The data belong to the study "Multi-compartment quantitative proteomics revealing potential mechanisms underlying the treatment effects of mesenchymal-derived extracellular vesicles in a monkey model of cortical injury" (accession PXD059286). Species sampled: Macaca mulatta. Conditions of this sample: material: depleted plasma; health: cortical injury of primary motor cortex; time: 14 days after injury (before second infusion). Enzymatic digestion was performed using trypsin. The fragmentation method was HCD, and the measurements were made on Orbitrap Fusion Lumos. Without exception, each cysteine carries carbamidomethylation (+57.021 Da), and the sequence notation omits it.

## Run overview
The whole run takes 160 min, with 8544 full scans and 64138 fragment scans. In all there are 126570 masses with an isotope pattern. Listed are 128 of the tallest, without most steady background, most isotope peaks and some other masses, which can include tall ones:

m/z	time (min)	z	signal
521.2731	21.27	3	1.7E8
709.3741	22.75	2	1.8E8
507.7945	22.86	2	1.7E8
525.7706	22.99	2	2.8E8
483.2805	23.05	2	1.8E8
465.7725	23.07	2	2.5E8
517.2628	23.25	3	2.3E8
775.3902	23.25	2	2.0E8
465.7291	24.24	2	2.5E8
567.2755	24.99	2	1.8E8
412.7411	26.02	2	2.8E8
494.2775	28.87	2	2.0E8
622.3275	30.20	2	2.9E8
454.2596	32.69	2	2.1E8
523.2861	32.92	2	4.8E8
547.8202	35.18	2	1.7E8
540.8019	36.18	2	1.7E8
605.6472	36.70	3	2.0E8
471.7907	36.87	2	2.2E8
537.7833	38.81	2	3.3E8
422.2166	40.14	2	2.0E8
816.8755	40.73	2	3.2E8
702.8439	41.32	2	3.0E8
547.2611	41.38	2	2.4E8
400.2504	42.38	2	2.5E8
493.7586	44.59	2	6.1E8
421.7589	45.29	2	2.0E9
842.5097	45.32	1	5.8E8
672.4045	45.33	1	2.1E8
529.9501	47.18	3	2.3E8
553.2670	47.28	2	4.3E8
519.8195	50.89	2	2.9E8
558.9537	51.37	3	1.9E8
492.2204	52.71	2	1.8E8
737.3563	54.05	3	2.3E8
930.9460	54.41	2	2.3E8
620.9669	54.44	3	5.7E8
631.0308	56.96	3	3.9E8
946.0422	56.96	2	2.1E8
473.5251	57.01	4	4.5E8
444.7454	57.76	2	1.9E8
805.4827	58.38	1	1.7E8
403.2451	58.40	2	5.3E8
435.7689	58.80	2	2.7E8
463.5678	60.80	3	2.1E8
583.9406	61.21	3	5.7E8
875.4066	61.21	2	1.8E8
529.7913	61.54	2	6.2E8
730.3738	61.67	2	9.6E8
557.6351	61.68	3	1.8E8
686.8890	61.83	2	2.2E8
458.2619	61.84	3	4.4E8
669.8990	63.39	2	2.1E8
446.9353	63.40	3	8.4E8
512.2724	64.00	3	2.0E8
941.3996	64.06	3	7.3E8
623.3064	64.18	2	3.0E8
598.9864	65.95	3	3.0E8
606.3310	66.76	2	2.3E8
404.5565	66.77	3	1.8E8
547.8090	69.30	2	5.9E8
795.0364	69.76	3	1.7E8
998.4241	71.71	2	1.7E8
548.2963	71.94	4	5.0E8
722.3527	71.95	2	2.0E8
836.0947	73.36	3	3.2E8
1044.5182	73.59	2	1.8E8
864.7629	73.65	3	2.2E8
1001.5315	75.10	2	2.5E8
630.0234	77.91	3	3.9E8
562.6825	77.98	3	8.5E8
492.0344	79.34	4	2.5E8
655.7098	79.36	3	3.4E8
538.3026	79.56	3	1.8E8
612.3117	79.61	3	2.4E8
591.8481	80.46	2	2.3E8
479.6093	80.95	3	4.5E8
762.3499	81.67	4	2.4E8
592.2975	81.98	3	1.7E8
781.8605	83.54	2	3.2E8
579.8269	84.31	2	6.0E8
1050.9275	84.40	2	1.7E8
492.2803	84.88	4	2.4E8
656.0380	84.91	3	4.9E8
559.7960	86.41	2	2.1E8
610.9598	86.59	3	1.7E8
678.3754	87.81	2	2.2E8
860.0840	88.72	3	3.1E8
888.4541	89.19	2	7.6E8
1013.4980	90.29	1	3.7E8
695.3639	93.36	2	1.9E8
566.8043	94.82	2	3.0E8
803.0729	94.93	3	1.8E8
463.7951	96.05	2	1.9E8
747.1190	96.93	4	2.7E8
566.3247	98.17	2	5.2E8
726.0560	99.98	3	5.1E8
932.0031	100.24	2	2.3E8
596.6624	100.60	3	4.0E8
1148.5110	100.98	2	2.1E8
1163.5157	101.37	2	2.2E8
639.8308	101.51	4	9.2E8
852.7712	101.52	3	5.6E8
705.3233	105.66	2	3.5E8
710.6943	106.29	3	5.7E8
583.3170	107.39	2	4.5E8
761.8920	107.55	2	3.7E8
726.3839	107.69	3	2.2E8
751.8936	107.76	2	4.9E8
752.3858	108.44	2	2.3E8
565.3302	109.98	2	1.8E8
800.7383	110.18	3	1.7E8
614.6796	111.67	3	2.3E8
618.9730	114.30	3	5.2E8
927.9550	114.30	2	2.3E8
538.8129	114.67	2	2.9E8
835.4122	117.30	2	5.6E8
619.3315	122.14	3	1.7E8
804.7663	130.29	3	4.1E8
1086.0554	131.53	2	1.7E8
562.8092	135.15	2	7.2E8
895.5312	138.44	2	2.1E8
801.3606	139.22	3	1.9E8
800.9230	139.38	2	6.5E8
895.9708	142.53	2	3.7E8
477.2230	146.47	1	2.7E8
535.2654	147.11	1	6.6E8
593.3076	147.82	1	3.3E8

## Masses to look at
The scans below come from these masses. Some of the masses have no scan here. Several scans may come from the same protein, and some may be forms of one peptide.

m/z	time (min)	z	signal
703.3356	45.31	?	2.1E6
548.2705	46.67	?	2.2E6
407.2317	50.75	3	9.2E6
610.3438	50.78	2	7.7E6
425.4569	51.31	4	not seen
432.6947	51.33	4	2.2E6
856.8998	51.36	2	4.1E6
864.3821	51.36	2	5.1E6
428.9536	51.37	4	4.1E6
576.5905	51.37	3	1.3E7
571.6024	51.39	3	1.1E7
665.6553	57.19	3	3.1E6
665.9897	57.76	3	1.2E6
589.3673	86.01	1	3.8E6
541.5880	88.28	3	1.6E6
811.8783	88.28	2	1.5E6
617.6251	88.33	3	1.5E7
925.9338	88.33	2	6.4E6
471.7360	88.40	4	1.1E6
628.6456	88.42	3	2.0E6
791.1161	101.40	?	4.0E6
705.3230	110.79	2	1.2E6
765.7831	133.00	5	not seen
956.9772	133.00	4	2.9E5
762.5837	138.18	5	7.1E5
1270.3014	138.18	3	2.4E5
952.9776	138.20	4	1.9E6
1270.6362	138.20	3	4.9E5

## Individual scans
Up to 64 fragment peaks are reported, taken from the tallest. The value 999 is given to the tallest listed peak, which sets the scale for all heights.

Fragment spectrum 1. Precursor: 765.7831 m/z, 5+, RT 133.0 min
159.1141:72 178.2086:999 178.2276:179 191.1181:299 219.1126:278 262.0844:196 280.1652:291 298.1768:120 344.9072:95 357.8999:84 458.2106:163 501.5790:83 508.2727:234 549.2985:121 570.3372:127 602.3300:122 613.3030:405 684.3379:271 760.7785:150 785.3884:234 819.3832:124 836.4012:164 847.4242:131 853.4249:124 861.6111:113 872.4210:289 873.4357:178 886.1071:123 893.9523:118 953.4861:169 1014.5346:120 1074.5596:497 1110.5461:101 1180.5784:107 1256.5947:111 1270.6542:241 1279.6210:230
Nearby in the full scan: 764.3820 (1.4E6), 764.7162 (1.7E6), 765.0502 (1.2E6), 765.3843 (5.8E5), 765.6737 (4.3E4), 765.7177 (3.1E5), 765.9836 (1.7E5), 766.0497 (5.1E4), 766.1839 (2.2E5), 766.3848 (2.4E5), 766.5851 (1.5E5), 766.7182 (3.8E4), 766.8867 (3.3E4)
Top hit: FATTFYQHLADSKNDKDNIFLSPLSVSTAFAM[+15.9949]TK
Match confidence: uncertain, 60%
Interpreted peaks:
y5: 613.3030
a2: 191.1181
internal LSP-H2O: 280.1652
y8: 872.4210
b2: 219.1126
y6: 684.3379
y7: 785.3884
y9-H2O: 953.4861
internal LSP: 298.1768
b10: 1180.5784

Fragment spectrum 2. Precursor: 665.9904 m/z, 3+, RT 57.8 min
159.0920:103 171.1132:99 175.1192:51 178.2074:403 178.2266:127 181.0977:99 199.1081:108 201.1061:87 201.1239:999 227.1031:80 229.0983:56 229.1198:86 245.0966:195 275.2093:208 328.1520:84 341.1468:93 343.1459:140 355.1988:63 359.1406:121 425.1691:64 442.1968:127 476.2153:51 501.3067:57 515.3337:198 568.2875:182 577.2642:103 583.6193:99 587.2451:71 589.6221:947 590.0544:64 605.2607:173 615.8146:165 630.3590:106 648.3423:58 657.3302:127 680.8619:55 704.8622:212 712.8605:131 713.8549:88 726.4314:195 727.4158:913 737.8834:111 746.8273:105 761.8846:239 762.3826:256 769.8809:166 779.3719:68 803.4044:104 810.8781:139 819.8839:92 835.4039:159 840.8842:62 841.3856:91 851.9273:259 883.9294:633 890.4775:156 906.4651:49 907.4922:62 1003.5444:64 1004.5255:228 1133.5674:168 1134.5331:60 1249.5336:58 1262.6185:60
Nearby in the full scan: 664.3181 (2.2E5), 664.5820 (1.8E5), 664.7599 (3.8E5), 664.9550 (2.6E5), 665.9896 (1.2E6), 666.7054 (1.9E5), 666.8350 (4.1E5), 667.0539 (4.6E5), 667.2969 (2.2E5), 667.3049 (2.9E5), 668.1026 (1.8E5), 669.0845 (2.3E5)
Top hit: DIPM[+15.9949]NPMCIYRSPEKK at M+1
Match confidence: uncertain, 45%
Competing matches: DIPMNPM[+15.9949]CIYRSPEKK at M+1 (uncertain, 40%)
The peaks do not settle the modification site.
Interpreted peaks (top candidate):
a2: 201.1239
y14+++: 589.6221
y6-NH3: 727.4158
y14++: 883.9294
y14-CH4SO++: 851.9273
y12++ isotope: 762.3826
y12++: 761.8846
y11++: 704.8622
y2: 275.2093
y6-H2O: 726.4314
y13++: 835.4039
y7-NH3: 890.4775
internal NPM: 343.1459
internal PM[+15.9949]N: 359.1406
y13-CH4SO++: 803.4044
b2: 229.1198
internal PEK: 355.1988
y4: 501.3067

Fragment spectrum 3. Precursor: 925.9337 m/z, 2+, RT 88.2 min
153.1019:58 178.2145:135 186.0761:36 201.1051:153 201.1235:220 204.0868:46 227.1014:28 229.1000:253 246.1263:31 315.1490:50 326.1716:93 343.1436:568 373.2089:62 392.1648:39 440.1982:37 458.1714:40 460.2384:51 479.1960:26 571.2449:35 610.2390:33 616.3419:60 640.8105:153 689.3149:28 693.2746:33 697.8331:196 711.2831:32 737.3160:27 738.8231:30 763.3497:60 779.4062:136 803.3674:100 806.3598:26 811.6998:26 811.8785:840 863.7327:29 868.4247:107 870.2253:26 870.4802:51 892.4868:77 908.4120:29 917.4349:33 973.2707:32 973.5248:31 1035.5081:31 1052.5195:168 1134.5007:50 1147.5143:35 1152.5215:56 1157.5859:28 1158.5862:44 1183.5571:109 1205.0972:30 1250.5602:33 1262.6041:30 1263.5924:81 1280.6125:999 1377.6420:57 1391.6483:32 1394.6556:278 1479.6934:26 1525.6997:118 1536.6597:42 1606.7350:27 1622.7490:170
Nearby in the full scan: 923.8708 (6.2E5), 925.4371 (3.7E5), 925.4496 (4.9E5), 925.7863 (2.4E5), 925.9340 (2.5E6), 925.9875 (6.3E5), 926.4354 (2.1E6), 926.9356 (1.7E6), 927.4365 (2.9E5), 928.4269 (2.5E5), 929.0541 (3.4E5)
Top hit: DIPMNPMCIYRSPEK
Match confidence: secure, 99%
Interpreted peaks:
y10: 1280.6125
y13++: 811.8785
internal PMN: 343.1436
y11: 1394.6556
internal PM: 229.1000
a2: 201.1235
y11++: 697.8331
y13: 1622.7490
y8: 1052.5195
internal PM-CO: 201.1051
y10++: 640.8105
y6: 779.4062
y12: 1525.6997
y9: 1183.5571
y14++: 868.4247
y13-NH3++: 803.3674
b3: 326.1716
y10-NH3: 1263.5924
y7: 892.4868
y3: 373.2089
y12++: 763.3497
y5: 616.3419
y11-NH3: 1377.6420
y4: 460.2384
internal PMNP: 440.1982
y10-H2O: 1262.6041
internal PE: 227.1014
y11-NH3++: 689.3149

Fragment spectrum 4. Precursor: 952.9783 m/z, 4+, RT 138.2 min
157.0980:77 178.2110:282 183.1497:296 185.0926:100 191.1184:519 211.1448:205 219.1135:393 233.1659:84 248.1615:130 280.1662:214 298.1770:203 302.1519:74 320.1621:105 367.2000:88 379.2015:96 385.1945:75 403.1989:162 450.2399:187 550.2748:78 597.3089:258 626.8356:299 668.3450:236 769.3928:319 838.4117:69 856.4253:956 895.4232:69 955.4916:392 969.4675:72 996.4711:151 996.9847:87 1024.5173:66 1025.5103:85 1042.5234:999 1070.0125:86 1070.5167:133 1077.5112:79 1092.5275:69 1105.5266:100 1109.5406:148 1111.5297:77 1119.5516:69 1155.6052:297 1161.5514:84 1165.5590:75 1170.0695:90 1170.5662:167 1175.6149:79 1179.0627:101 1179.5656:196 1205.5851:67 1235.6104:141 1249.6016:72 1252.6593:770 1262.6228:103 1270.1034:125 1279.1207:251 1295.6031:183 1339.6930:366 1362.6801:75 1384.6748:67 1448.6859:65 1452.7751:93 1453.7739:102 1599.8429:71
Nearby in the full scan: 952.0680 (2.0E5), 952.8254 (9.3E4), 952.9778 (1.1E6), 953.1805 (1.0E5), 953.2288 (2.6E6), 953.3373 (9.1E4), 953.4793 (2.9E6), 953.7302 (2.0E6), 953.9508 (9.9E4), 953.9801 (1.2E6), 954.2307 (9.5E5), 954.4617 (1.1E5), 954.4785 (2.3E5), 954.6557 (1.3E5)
Top hit: FATTFYQHLADSKNDKDNIFLSPLSVSTAFAMTK
Match confidence: secure, 99%
Interpreted peaks:
y10: 1042.5234
y8: 856.4253
y12: 1252.6593
a2: 191.1184
b2: 219.1135
y9: 955.4916
y13: 1339.6930
y7: 769.3928
y12++: 626.8356
y11: 1155.6052
internal PL-CO: 183.1497
y5: 597.3089
b22++: 1279.1207
y6: 668.3450
internal LSP-H2O: 280.1662
internal PL: 211.1448
internal LSP: 298.1770
b20++ isotope: 1179.5656
y4: 450.2399
b11: 1295.6031
b20-NH3++: 1170.5662
b4-H2O: 403.1989
b8: 996.4711
b9: 1109.5406
b21++: 1235.6104
y2: 248.1615
b22-H2O++: 1270.1034
b3: 320.1621
y14 isotope: 1453.7739
b20++: 1179.0627
internal SP: 185.0926
b19++: 1105.5266
y3: 379.2015
y14: 1452.7751
b20-H2O++: 1170.0695
y10-NH3: 1025.5103
internal SP-CO: 157.0980
y7++: 385.1945
b3-H2O: 302.1519
y15: 1599.8429
b9-NH3: 1092.5275
y8-H2O: 838.4117
y10-H2O: 1024.5173

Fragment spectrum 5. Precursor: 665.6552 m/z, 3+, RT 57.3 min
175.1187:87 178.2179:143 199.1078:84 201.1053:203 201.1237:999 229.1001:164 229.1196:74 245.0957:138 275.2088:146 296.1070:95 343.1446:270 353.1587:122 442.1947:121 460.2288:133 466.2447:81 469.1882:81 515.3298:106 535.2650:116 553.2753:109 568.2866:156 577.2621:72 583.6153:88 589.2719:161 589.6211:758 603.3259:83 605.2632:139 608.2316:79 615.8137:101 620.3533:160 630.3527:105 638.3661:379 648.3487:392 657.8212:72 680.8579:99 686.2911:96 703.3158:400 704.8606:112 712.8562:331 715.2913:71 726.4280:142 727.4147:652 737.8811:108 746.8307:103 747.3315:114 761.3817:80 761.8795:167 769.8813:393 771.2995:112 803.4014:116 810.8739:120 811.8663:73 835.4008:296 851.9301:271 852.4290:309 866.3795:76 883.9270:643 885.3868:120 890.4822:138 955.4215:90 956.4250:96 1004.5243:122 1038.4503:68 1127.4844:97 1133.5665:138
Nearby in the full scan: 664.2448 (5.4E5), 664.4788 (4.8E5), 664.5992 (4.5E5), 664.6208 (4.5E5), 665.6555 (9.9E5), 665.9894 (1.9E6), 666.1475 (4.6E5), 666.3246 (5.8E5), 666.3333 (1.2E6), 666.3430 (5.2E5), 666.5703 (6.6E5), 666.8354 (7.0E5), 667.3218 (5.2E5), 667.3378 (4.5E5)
Compared with scan 3, this peptide measures about 144.09 Da heavier. Moved by the same mass, divided by the ion's charge: that scan's y10++ to 712.8562 (y11++ here), y11++ to 769.8813 (y12++ here), y12++ to 835.4008 (y13++ here), y13++ to 883.9270 (y14++ here).
Top hit: DIPMNPM[+15.9949]CIYRSPEKK
Match confidence: favoured, 80%
Competing matches: DIPM[+15.9949]NPMCIYRSPEKK (outside chance, 10%)
The peaks do not settle the modification site.
Interpreted peaks (top candidate):
a2: 201.1237
y14+++: 589.6211
y6-NH3: 727.4147
y14++: 883.9270
y12++: 769.8813
y11++: 712.8562
y14-CH4SO++ isotope: 852.4290
y13++: 835.4008
y14-CH4SO++: 851.9301
internal PMN: 343.1446
y2: 275.2088
y6-H2O: 726.4280
y7-NH3: 890.4822
y13-CH4SO++: 803.4014
y12-CH4SO++: 737.8811
y11-CH4SO++: 680.8579
b2: 229.1196
Further peaks fit a co-eluting peptide: CYFHYLANGYNENNGR, charge 3, m/z 664.62; its peaks: y1 175.1187, y4 460.2288, y5 589.2719, b4 608.2316, y6 703.3158, b5 771.2995, y7 866.3795, b7 955.4215

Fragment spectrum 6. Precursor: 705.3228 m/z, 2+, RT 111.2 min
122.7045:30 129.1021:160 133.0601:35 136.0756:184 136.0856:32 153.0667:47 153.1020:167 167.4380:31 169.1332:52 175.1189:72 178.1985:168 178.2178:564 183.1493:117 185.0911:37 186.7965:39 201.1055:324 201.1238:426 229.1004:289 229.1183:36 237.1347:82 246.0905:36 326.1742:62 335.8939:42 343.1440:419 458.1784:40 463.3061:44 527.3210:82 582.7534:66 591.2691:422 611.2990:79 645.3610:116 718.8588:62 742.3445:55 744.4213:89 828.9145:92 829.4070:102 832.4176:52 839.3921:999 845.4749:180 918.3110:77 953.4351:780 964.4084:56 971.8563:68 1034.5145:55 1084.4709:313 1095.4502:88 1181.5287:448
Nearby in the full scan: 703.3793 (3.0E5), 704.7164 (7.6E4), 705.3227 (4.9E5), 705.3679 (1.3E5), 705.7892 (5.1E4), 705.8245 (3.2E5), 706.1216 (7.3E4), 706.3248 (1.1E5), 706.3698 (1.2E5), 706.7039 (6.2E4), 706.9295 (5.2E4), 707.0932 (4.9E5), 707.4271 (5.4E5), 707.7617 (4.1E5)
Compared with scan 3, this peptide measures about 441.22 Da lighter. The peaks in common include scan 3's b3. Moved by the same mass: scan 3's y5 to 175.1189 (y1 here), y8 to 611.2990 (y4 here), y9 to 742.3445 (y5 here), y10 to 839.3921 (y6 here), y11 to 953.4351 (y7 here).
Top hit: DIPMNPMCIYR
Match confidence: secure, 99%
Interpreted peaks:
y6: 839.3921
y7: 953.4351
y9: 1181.5287
a2: 201.1238
y9++: 591.2691
internal PMN: 343.1440
internal PM-CO: 201.1055
y8: 1084.4709
internal PM: 229.1004
immonium Y: 136.0756
y4: 611.2990
y1: 175.1189
y9-NH3++: 582.7534
b3: 326.1742
y5: 742.3445
internal MN: 246.0905
b2: 229.1183

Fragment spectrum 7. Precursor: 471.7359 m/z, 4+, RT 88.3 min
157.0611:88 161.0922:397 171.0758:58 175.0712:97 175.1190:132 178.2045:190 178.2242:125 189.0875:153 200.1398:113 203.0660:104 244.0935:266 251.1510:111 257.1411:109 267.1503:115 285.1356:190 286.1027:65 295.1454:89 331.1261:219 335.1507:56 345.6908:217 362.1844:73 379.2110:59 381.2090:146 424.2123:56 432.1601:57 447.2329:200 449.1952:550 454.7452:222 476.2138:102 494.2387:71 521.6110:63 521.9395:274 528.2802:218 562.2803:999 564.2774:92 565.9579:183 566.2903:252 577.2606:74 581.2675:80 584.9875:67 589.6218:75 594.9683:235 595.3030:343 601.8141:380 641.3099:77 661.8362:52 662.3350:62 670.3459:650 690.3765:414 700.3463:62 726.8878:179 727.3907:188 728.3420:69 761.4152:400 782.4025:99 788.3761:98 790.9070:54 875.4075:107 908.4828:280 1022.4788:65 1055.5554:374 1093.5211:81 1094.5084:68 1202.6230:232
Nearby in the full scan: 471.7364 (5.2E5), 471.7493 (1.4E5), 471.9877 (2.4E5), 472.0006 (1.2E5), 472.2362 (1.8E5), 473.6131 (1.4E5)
Top hit: TSDQIHFFFAKLNCR
Match confidence: secure, 99%
Interpreted peaks:
y4: 562.2803
y10++: 670.3459
y3: 449.1952
y5: 690.3765
y6: 761.4152
a2: 161.0922
y9++: 601.8141
y8: 1055.5554
y14+++ isotope: 595.3030
y7: 908.4828
internal DQ: 244.0935
y13+++ isotope: 566.2903
y14+++: 594.9683
y9: 1202.6230
y7++: 454.7452
internal SDQ: 331.1261
y8++: 528.2802
y5++: 345.6908
y10+++: 447.2329
internal HF: 285.1356
y11++ isotope: 727.3907
y13+++: 565.9579
y11++: 726.8878
b2: 189.0875
y6++: 381.2090
y1: 175.1190
internal FF-CO: 267.1503
internal AK: 200.1398
internal IH: 251.1510
internal HF-CO: 257.1411
internal SD: 203.0660
y12-NH3++: 782.4025
internal SD-CO: 175.0712
internal FF: 295.1454
internal DQIH: 494.2387
b3-H2O: 286.1027
b11++ isotope: 662.3350
internal QIH: 379.2110
b2-H2O: 171.0758
y2: 335.1507
y12++: 790.9070
b11++: 661.8362

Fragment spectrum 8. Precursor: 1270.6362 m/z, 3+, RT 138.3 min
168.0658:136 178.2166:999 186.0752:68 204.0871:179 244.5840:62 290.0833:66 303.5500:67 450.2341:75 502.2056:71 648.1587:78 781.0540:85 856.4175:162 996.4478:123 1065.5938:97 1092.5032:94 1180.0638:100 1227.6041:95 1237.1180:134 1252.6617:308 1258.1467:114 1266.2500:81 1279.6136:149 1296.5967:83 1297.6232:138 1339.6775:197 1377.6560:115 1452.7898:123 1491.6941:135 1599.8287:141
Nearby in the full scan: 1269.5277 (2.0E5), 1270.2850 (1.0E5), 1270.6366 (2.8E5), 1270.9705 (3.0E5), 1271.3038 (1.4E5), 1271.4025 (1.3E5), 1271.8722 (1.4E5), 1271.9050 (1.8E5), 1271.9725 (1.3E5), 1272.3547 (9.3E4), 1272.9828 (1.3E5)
Top hit: FATTFYQHLADSKNDKDNIFLSPLSVSTAFAMTK at M+1
Match confidence: uncertain, 55%
Interpreted peaks:
y12: 1252.6617
y13: 1339.6775
y8: 856.4175
y15: 1599.8287
b8: 996.4478
b9-NH3: 1092.5032
y4: 450.2341

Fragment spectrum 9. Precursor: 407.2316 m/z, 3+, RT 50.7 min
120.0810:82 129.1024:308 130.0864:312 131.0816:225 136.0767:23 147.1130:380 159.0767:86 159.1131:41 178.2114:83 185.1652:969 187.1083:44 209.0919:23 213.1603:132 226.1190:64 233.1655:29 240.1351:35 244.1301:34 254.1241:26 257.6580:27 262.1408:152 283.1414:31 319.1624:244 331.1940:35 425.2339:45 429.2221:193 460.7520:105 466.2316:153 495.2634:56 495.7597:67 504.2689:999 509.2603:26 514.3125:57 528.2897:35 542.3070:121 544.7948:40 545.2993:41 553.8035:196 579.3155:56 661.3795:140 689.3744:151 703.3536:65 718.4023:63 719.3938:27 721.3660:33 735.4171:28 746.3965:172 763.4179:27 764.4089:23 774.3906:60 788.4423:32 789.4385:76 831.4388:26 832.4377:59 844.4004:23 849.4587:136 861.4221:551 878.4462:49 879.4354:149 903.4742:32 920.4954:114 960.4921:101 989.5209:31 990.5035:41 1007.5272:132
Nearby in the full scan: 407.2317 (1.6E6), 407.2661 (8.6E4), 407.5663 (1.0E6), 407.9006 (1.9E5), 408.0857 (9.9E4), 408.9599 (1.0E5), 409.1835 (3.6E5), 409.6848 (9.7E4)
Top hit: LVSANRLFGDK
Match confidence: secure, 99%
Interpreted peaks:
y9++: 504.2689
a2: 185.1652
y1: 147.1130
y1-NH3: 130.0864
y1-H2O: 129.1024
y3: 319.1624
internal SA-CO: 131.0816
y10++: 553.8035
internal SANR: 429.2221
y4: 466.2316
y2: 262.1408
y7: 849.4587
b2: 213.1603
y9: 1007.5272
y8: 920.4954
y8++: 460.7520
internal SA: 159.0767
immonium F: 120.0810
y9-NH3++: 495.7597
y7-NH3: 832.4377
y9-H2O++: 495.2634
y5: 579.3155
y7++: 425.2339
internal VS: 187.1083
y10-H2O++ isotope: 545.2993
y9-NH3: 990.5035
internal VS-CO: 159.1131
y10-H2O++: 544.7948
b10-H2O++: 528.2897
y2-H2O: 244.1301
y8-NH3: 903.4742
y9-H2O: 989.5209
y6: 735.4171

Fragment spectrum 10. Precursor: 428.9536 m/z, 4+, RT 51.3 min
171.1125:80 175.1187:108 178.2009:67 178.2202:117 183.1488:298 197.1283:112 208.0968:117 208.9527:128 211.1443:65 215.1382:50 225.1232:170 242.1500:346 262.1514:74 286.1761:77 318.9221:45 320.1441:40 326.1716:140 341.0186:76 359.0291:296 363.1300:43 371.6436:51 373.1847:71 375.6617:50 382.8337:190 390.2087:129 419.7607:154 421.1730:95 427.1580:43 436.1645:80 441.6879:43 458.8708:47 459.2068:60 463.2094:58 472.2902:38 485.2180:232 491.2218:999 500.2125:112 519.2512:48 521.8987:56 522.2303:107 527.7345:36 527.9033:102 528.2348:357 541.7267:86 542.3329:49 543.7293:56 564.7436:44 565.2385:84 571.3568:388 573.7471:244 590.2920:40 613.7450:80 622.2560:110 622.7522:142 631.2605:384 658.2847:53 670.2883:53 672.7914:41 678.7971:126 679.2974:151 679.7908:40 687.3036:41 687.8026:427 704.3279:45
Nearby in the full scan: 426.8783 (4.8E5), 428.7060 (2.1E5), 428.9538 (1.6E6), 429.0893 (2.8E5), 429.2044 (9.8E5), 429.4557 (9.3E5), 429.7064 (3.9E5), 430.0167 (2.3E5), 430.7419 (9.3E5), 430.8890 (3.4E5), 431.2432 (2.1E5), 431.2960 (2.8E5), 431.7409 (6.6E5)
Top hit: LQPLDFKENAEQSR, carrying a calcium ion in place of two protons (+37.947 Da) at an undetermined site
Match confidence: probable, 90%
Interpreted peaks:
y12+++: 491.2218
y11++: 687.8026
y10++: 631.2605
b2: 242.1500
internal PL-CO: 183.1488
y9++: 573.7471
y9+++: 382.8337
b2-NH3: 225.1232
y11-H2O++ isotope: 679.2974
y10-NH3++: 622.7522
internal PLD: 326.1716
y3: 390.2087
y11-H2O++: 678.7971
y8++: 500.2125
y10-H2O++: 622.2560
y1: 175.1187
y10+++: 421.1730
y9-NH3++: 565.2385
y7++: 436.1645
y2: 262.1514
y3-NH3: 373.1847
internal PL: 211.1443
y11+++ isotope: 459.2068
y4: 519.2512
y11+++: 458.8708
y6: 704.3279
y9-H2O++: 564.7436
y7-H2O++: 427.1580
y6-NH3: 687.3036
y5: 590.2920

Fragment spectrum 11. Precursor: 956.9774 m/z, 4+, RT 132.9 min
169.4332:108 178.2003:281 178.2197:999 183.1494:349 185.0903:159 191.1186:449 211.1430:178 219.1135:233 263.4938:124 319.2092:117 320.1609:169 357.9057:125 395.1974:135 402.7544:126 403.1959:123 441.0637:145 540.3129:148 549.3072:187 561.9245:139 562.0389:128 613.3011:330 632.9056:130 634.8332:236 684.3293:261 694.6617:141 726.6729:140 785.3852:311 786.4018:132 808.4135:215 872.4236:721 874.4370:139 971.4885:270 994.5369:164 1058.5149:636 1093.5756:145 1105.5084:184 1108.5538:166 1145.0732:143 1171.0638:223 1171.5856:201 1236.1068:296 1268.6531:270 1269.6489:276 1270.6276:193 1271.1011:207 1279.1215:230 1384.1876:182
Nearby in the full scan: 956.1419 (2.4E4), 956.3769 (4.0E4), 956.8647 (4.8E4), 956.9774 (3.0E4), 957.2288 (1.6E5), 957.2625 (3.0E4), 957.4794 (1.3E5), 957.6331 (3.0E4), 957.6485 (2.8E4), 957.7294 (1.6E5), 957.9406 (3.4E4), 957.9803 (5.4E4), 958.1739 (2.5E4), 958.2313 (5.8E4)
Against scan 4, the neutral mass is about 16.00 Da heavier. The peaks in common include that scan's b2, b3, b19++ and b22++. Shifted by that mass: scan 4's y3 to 395.1974, y5 to 613.3011, y6 to 684.3293, y7 to 785.3852, y8 to 872.4236.
Top hit: FATTFYQHLADSKNDKDNIFLSPLSVSTAFAM[+15.9949]TK
Match confidence: probable, 90%
Interpreted peaks:
y8: 872.4236
y10: 1058.5149
a2: 191.1186
internal PL-CO: 183.1494
y5: 613.3011
y7: 785.3852
y12 isotope: 1269.6489
y9: 971.4885
y12: 1268.6531
y6: 684.3293
y12++: 634.8332
b2: 219.1135
b22++: 1279.1215
y15++: 808.4135
y11: 1171.5856
b22-NH3++: 1270.6276
b19++: 1105.5084
b24++: 1384.1876
internal PL: 211.1430
b3: 320.1609
internal SP: 185.0903
y3: 395.1974
b4-H2O: 403.1959

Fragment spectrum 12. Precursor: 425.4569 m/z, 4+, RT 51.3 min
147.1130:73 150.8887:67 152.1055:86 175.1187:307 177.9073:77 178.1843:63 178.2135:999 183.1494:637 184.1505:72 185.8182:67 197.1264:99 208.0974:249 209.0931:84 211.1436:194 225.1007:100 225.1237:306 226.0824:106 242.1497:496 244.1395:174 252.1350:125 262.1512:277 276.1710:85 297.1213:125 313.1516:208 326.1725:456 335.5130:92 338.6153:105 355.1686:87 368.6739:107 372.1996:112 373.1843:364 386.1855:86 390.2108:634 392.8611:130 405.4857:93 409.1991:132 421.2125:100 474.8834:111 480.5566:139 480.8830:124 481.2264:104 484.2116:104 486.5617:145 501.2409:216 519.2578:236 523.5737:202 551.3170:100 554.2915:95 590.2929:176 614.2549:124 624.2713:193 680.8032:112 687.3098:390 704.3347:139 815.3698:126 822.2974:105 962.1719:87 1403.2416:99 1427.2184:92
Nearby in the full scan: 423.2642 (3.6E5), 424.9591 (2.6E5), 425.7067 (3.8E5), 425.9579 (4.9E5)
Compared with scan 10, the neutral mass is about 13.99 Da lighter. Recurring here: that scan's b2, y1, y2, y3, y4, y5 and y6. Shifted by that mass, divided by the ion's charge: that scan's y10++ to 624.2713, y11++ to 680.8032, y12+++ to 486.5617.
Top hit: LQPLDFKENAEQSR and an aluminium ion in place of three protons (+23.958 Da), position not fixed by the fragments
Match confidence: probable, 90%
Interpreted peaks:
internal PL-CO: 183.1494
y3: 390.2108
b2: 242.1497
y6-NH3: 687.3098
y3-NH3: 373.1843
y1: 175.1187
b2-NH3: 225.1237
y2: 262.1512
y4: 519.2578
y4-H2O: 501.2409
internal PL: 211.1436
y10++: 624.2713
y5: 590.2929
y2-H2O: 244.1395
y12+++: 486.5617
y6: 704.3347
y7-H2O: 815.3698
y3-H2O: 372.1996
y11++: 680.8032
internal FK: 276.1710
internal PL-CO isotope: 184.1505

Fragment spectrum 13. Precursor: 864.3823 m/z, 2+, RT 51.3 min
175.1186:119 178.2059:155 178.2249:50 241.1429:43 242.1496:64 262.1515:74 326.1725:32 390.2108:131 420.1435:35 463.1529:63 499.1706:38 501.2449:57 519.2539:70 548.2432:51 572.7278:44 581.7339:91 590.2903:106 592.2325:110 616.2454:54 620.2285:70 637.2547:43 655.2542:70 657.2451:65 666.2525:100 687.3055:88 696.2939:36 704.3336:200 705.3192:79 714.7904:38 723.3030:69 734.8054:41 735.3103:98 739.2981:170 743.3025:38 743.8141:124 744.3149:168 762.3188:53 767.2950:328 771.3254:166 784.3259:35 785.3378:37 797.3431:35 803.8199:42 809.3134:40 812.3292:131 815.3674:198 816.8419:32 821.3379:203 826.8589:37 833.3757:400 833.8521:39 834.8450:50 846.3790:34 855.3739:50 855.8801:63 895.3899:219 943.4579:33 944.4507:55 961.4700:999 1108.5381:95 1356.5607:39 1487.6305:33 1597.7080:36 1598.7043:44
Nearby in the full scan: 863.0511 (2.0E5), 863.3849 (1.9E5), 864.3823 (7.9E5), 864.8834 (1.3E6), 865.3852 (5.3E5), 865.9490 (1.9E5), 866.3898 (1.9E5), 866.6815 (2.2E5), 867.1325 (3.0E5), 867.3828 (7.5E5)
Relative to scan 10, the neutral mass is about 14.96 Da heavier. The peaks in common include scan 10's b2, y1, y2, y3, y4, y5 and y6.
Top hit: LQPLDFKENAEQSR and an iron(III) ion in place of three protons (+52.911 Da), position not fixed by the fragments
Match confidence: probable, 90%
Interpreted peaks:
y8: 961.4700
y7: 833.3757
b6: 767.2950
b7: 895.3899
y6: 704.3336
y7-H2O: 815.3674
a6: 739.2981
y12++ isotope: 744.3149
y3: 390.2108
y12++: 743.8141
y1: 175.1186
a5: 592.2325
y5: 590.2903
y9: 1108.5381
y6-NH3: 687.3055
y2: 262.1515
b5: 620.2285
y4: 519.2539
b2: 242.1496
precursor-H2O++ isotope: 855.8801
y4-H2O: 501.2449
y8-NH3: 944.4507
precursor-H2O++: 855.3739
y12-H2O++: 734.8054
y8-H2O: 943.4579

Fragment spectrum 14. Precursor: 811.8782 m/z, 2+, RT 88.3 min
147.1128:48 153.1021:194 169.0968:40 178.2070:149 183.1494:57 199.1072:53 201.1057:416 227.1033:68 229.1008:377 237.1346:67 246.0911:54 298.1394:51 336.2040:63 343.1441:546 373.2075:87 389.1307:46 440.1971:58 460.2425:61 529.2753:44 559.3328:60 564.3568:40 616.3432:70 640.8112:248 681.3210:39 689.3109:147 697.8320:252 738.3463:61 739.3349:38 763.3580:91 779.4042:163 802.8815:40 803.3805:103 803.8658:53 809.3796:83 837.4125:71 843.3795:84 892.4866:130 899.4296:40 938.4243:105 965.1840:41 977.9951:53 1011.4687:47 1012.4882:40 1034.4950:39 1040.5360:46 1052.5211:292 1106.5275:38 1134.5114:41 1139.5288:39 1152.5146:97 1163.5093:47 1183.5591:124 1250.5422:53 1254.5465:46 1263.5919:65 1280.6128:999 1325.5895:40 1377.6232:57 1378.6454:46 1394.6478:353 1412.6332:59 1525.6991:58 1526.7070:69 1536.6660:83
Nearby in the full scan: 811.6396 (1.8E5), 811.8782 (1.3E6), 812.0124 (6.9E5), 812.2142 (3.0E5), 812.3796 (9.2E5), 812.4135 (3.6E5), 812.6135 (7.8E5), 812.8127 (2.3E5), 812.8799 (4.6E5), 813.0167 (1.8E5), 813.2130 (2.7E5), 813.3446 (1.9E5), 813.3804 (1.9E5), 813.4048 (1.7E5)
Against scan 3, this peptide measures about 228.11 Da lighter. The peaks in common include that scan's y8, y9, y10, y10++, y11, y11++, y12 and y12++.
Top hit: PMNPMCIYRSPEK
Match confidence: secure, 99%
Interpreted peaks:
y10: 1280.6128
b3: 343.1441
a2: 201.1057
b2: 229.1008
y11: 1394.6478
y8: 1052.5211
y11++: 697.8320
y10++: 640.8112
y6: 779.4042
y7: 892.4866
y9: 1183.5591
y12++: 763.3580
y3: 373.2075
y5: 616.3432
y12 isotope: 1526.7070
internal PE: 227.1033
y10-NH3: 1263.5919
y4: 460.2425
b4: 440.1971
y12: 1525.6991
y11-NH3: 1377.6232
internal MN: 246.0911
b10: 1250.5422
internal PE-CO: 199.1072
y1: 147.1128
b9: 1163.5093
internal PMC: 389.1307
precursor-H2O++: 802.8815

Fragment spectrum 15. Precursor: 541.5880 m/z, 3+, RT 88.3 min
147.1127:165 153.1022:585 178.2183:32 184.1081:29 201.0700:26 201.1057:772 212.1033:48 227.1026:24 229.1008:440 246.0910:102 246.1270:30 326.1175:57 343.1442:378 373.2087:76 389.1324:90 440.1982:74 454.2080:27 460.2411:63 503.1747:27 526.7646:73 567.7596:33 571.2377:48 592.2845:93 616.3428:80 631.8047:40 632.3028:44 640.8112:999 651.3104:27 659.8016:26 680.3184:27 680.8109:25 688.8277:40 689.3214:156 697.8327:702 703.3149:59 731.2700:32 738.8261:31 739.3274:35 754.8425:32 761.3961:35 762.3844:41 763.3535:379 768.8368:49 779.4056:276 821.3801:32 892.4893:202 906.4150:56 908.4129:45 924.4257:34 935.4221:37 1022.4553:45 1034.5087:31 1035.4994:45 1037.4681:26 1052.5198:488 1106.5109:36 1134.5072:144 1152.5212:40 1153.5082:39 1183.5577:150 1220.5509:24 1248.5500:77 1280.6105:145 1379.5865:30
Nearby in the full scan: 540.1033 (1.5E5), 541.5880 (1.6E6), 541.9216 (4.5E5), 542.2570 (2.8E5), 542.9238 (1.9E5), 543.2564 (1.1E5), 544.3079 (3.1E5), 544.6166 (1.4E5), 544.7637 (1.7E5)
The same neutral mass as scan 14, in a different charge state and at about the same time. Shared peaks include scan 14's y6, y7, y8, y9, y10, y10++, y11++ and y12++.
Top hit: PMNPMCIYRSPEK
Match confidence: secure, 99%
Interpreted peaks:
y10++: 640.8112
a2: 201.1057
y11++: 697.8327
y8: 1052.5198
b2: 229.1008
y12++: 763.3535
b3: 343.1442
y6: 779.4056
y7: 892.4893
y1: 147.1127
y11-NH3++: 689.3214
y9: 1183.5577
y10: 1280.6105
internal MN: 246.0910
y9++: 592.2845
internal PMC: 389.1324
y5: 616.3428
y3: 373.2087
b4: 440.1982
y8++: 526.7646
y4: 460.2411
b3-NH3: 326.1175
internal NP: 212.1033
b5: 571.2377
y8-NH3: 1035.4994
y10-NH3++: 632.3028
y6-NH3: 762.3844
y10-H2O++: 631.8047
y11-H2O++: 688.8277
y6-H2O: 761.3961
b12++ isotope: 739.3274
y12-NH3++: 754.8425
internal PMCIYR: 821.3801
b6: 731.2700
y8-H2O: 1034.5087
b12++: 738.8261
internal NP-CO: 184.1081
internal NPMC: 503.1747
internal PE: 227.1026

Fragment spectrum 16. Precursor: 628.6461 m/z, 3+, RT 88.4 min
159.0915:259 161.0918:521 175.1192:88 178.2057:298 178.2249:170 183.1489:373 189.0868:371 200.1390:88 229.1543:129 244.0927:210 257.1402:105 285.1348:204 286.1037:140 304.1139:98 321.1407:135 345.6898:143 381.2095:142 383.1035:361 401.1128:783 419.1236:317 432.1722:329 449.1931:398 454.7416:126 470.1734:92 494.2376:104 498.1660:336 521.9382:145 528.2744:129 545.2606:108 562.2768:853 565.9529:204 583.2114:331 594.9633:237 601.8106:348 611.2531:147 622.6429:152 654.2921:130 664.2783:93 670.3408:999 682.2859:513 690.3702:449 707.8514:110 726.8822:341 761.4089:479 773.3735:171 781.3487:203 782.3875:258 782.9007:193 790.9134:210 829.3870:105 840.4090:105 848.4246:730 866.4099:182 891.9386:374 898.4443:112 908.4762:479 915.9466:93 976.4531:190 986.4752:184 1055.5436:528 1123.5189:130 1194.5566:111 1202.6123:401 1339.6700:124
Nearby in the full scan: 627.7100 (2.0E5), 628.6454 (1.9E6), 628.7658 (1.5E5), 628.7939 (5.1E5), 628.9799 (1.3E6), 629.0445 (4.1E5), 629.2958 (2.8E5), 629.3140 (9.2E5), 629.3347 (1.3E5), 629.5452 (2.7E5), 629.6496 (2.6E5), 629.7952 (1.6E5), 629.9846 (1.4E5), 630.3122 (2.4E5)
The same neutral mass as scan 7, in a different charge state and at about the same time. The peaks in common include that scan's y8++, y9, y9++, y10++, y11++, y12++, y13+++ and y14+++.
Top hit: TSDQIHFFFAKLNCR
Match confidence: secure, 99%
Interpreted peaks:
y10++: 670.3408
y4: 562.2768
y13++: 848.4246
y8: 1055.5436
a2: 161.0918
y6: 761.4089
y7: 908.4762
y5: 690.3702
y9: 1202.6123
y3: 449.1931
y14++: 891.9386
b2: 189.0868
y9++: 601.8106
y11++: 726.8822
b4: 432.1722
y14+++: 594.9633
y12++: 790.9134
internal DQ: 244.0927
internal HF: 285.1348
y13+++: 565.9529
b8: 976.4531
precursor-H2O+++: 622.6429
y5++: 345.6898
y6++: 381.2095
b3-H2O: 286.1037
b9: 1123.5189
y8++: 528.2744
y7++: 454.7416
y10: 1339.6700
b10: 1194.5566
b5: 545.2606
internal HF-CO: 257.1402
b7: 829.3870
internal DQIH: 494.2376
b3: 304.1139
y1: 175.1192
internal AK: 200.1390

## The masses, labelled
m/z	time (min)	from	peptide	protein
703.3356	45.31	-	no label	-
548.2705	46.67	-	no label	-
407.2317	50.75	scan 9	LVSANRLFGDK	SERPINC1
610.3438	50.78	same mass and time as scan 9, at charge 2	LVSANRLFGDK	SERPINC1
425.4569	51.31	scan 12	LQPLDFKENAEQSR + an aluminium ion in place of three protons (+23.958 Da) (site open)	SERPINC1
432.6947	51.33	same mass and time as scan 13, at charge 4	LQPLDFKENAEQSR, carrying an iron(III) ion in place of three protons (+52.911 Da) at an undetermined site	SERPINC1
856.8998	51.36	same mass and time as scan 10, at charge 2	LQPLDFKENAEQSR with a calcium ion in place of two protons (+37.947 Da) (unlocalised)	SERPINC1
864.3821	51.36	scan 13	LQPLDFKENAEQSR plus an iron(III) ion in place of three protons (+52.911 Da), site not determined	SERPINC1
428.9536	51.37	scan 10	LQPLDFKENAEQSR with a calcium ion in place of two protons (+37.947 Da) (unlocalised)	SERPINC1
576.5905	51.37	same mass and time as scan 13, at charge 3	LQPLDFKENAEQSR + an iron(III) ion in place of three protons (+52.911 Da) (site open)	SERPINC1
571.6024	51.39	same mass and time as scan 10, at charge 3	LQPLDFKENAEQSR and a calcium ion in place of two protons (+37.947 Da), position not fixed by the fragments	SERPINC1
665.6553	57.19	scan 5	DIPMNPM[+15.9949]CIYRSPEKK (site uncertain)	SERPINC1
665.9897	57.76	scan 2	DIPM[+15.9949]NPMCIYRSPEKK at M+1 (site uncertain)	SERPINC1
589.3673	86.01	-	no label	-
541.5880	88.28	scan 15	PMNPMCIYRSPEK	SERPINC1
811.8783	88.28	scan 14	PMNPMCIYRSPEK	SERPINC1
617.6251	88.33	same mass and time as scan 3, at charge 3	DIPMNPMCIYRSPEK	SERPINC1
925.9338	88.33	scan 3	DIPMNPMCIYRSPEK	SERPINC1
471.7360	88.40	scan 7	TSDQIHFFFAKLNCR	SERPINC1
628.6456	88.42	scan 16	TSDQIHFFFAKLNCR	SERPINC1
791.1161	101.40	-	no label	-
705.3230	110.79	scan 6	DIPMNPMCIYR	SERPINC1
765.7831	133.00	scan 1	FATTFYQHLADSKNDKDNIFLSPLSVSTAFAM[+15.9949]TK (uncertain)	SERPINC1, if the peptide is right
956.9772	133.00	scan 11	FATTFYQHLADSKNDKDNIFLSPLSVSTAFAM[+15.9949]TK	SERPINC1
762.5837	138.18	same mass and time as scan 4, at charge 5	FATTFYQHLADSKNDKDNIFLSPLSVSTAFAMTK	SERPINC1
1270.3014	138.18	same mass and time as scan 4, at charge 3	FATTFYQHLADSKNDKDNIFLSPLSVSTAFAMTK	SERPINC1
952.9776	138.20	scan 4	FATTFYQHLADSKNDKDNIFLSPLSVSTAFAMTK	SERPINC1
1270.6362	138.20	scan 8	FATTFYQHLADSKNDKDNIFLSPLSVSTAFAMTK at M+1 (uncertain)	SERPINC1, if the peptide is right

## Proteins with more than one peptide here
- Scans 2, 3, 4, 5, 6, 7, 9, 10, 11, 12, 13, 14, 15 and 16: 8 peptides of Antithrombin-III (SERPINC1, A0N066). These scans cover residues 46-61, 90-123, 147-161, 172-182 and 202-215 of its 464 residues. Scans 1 and 8 may belong here too.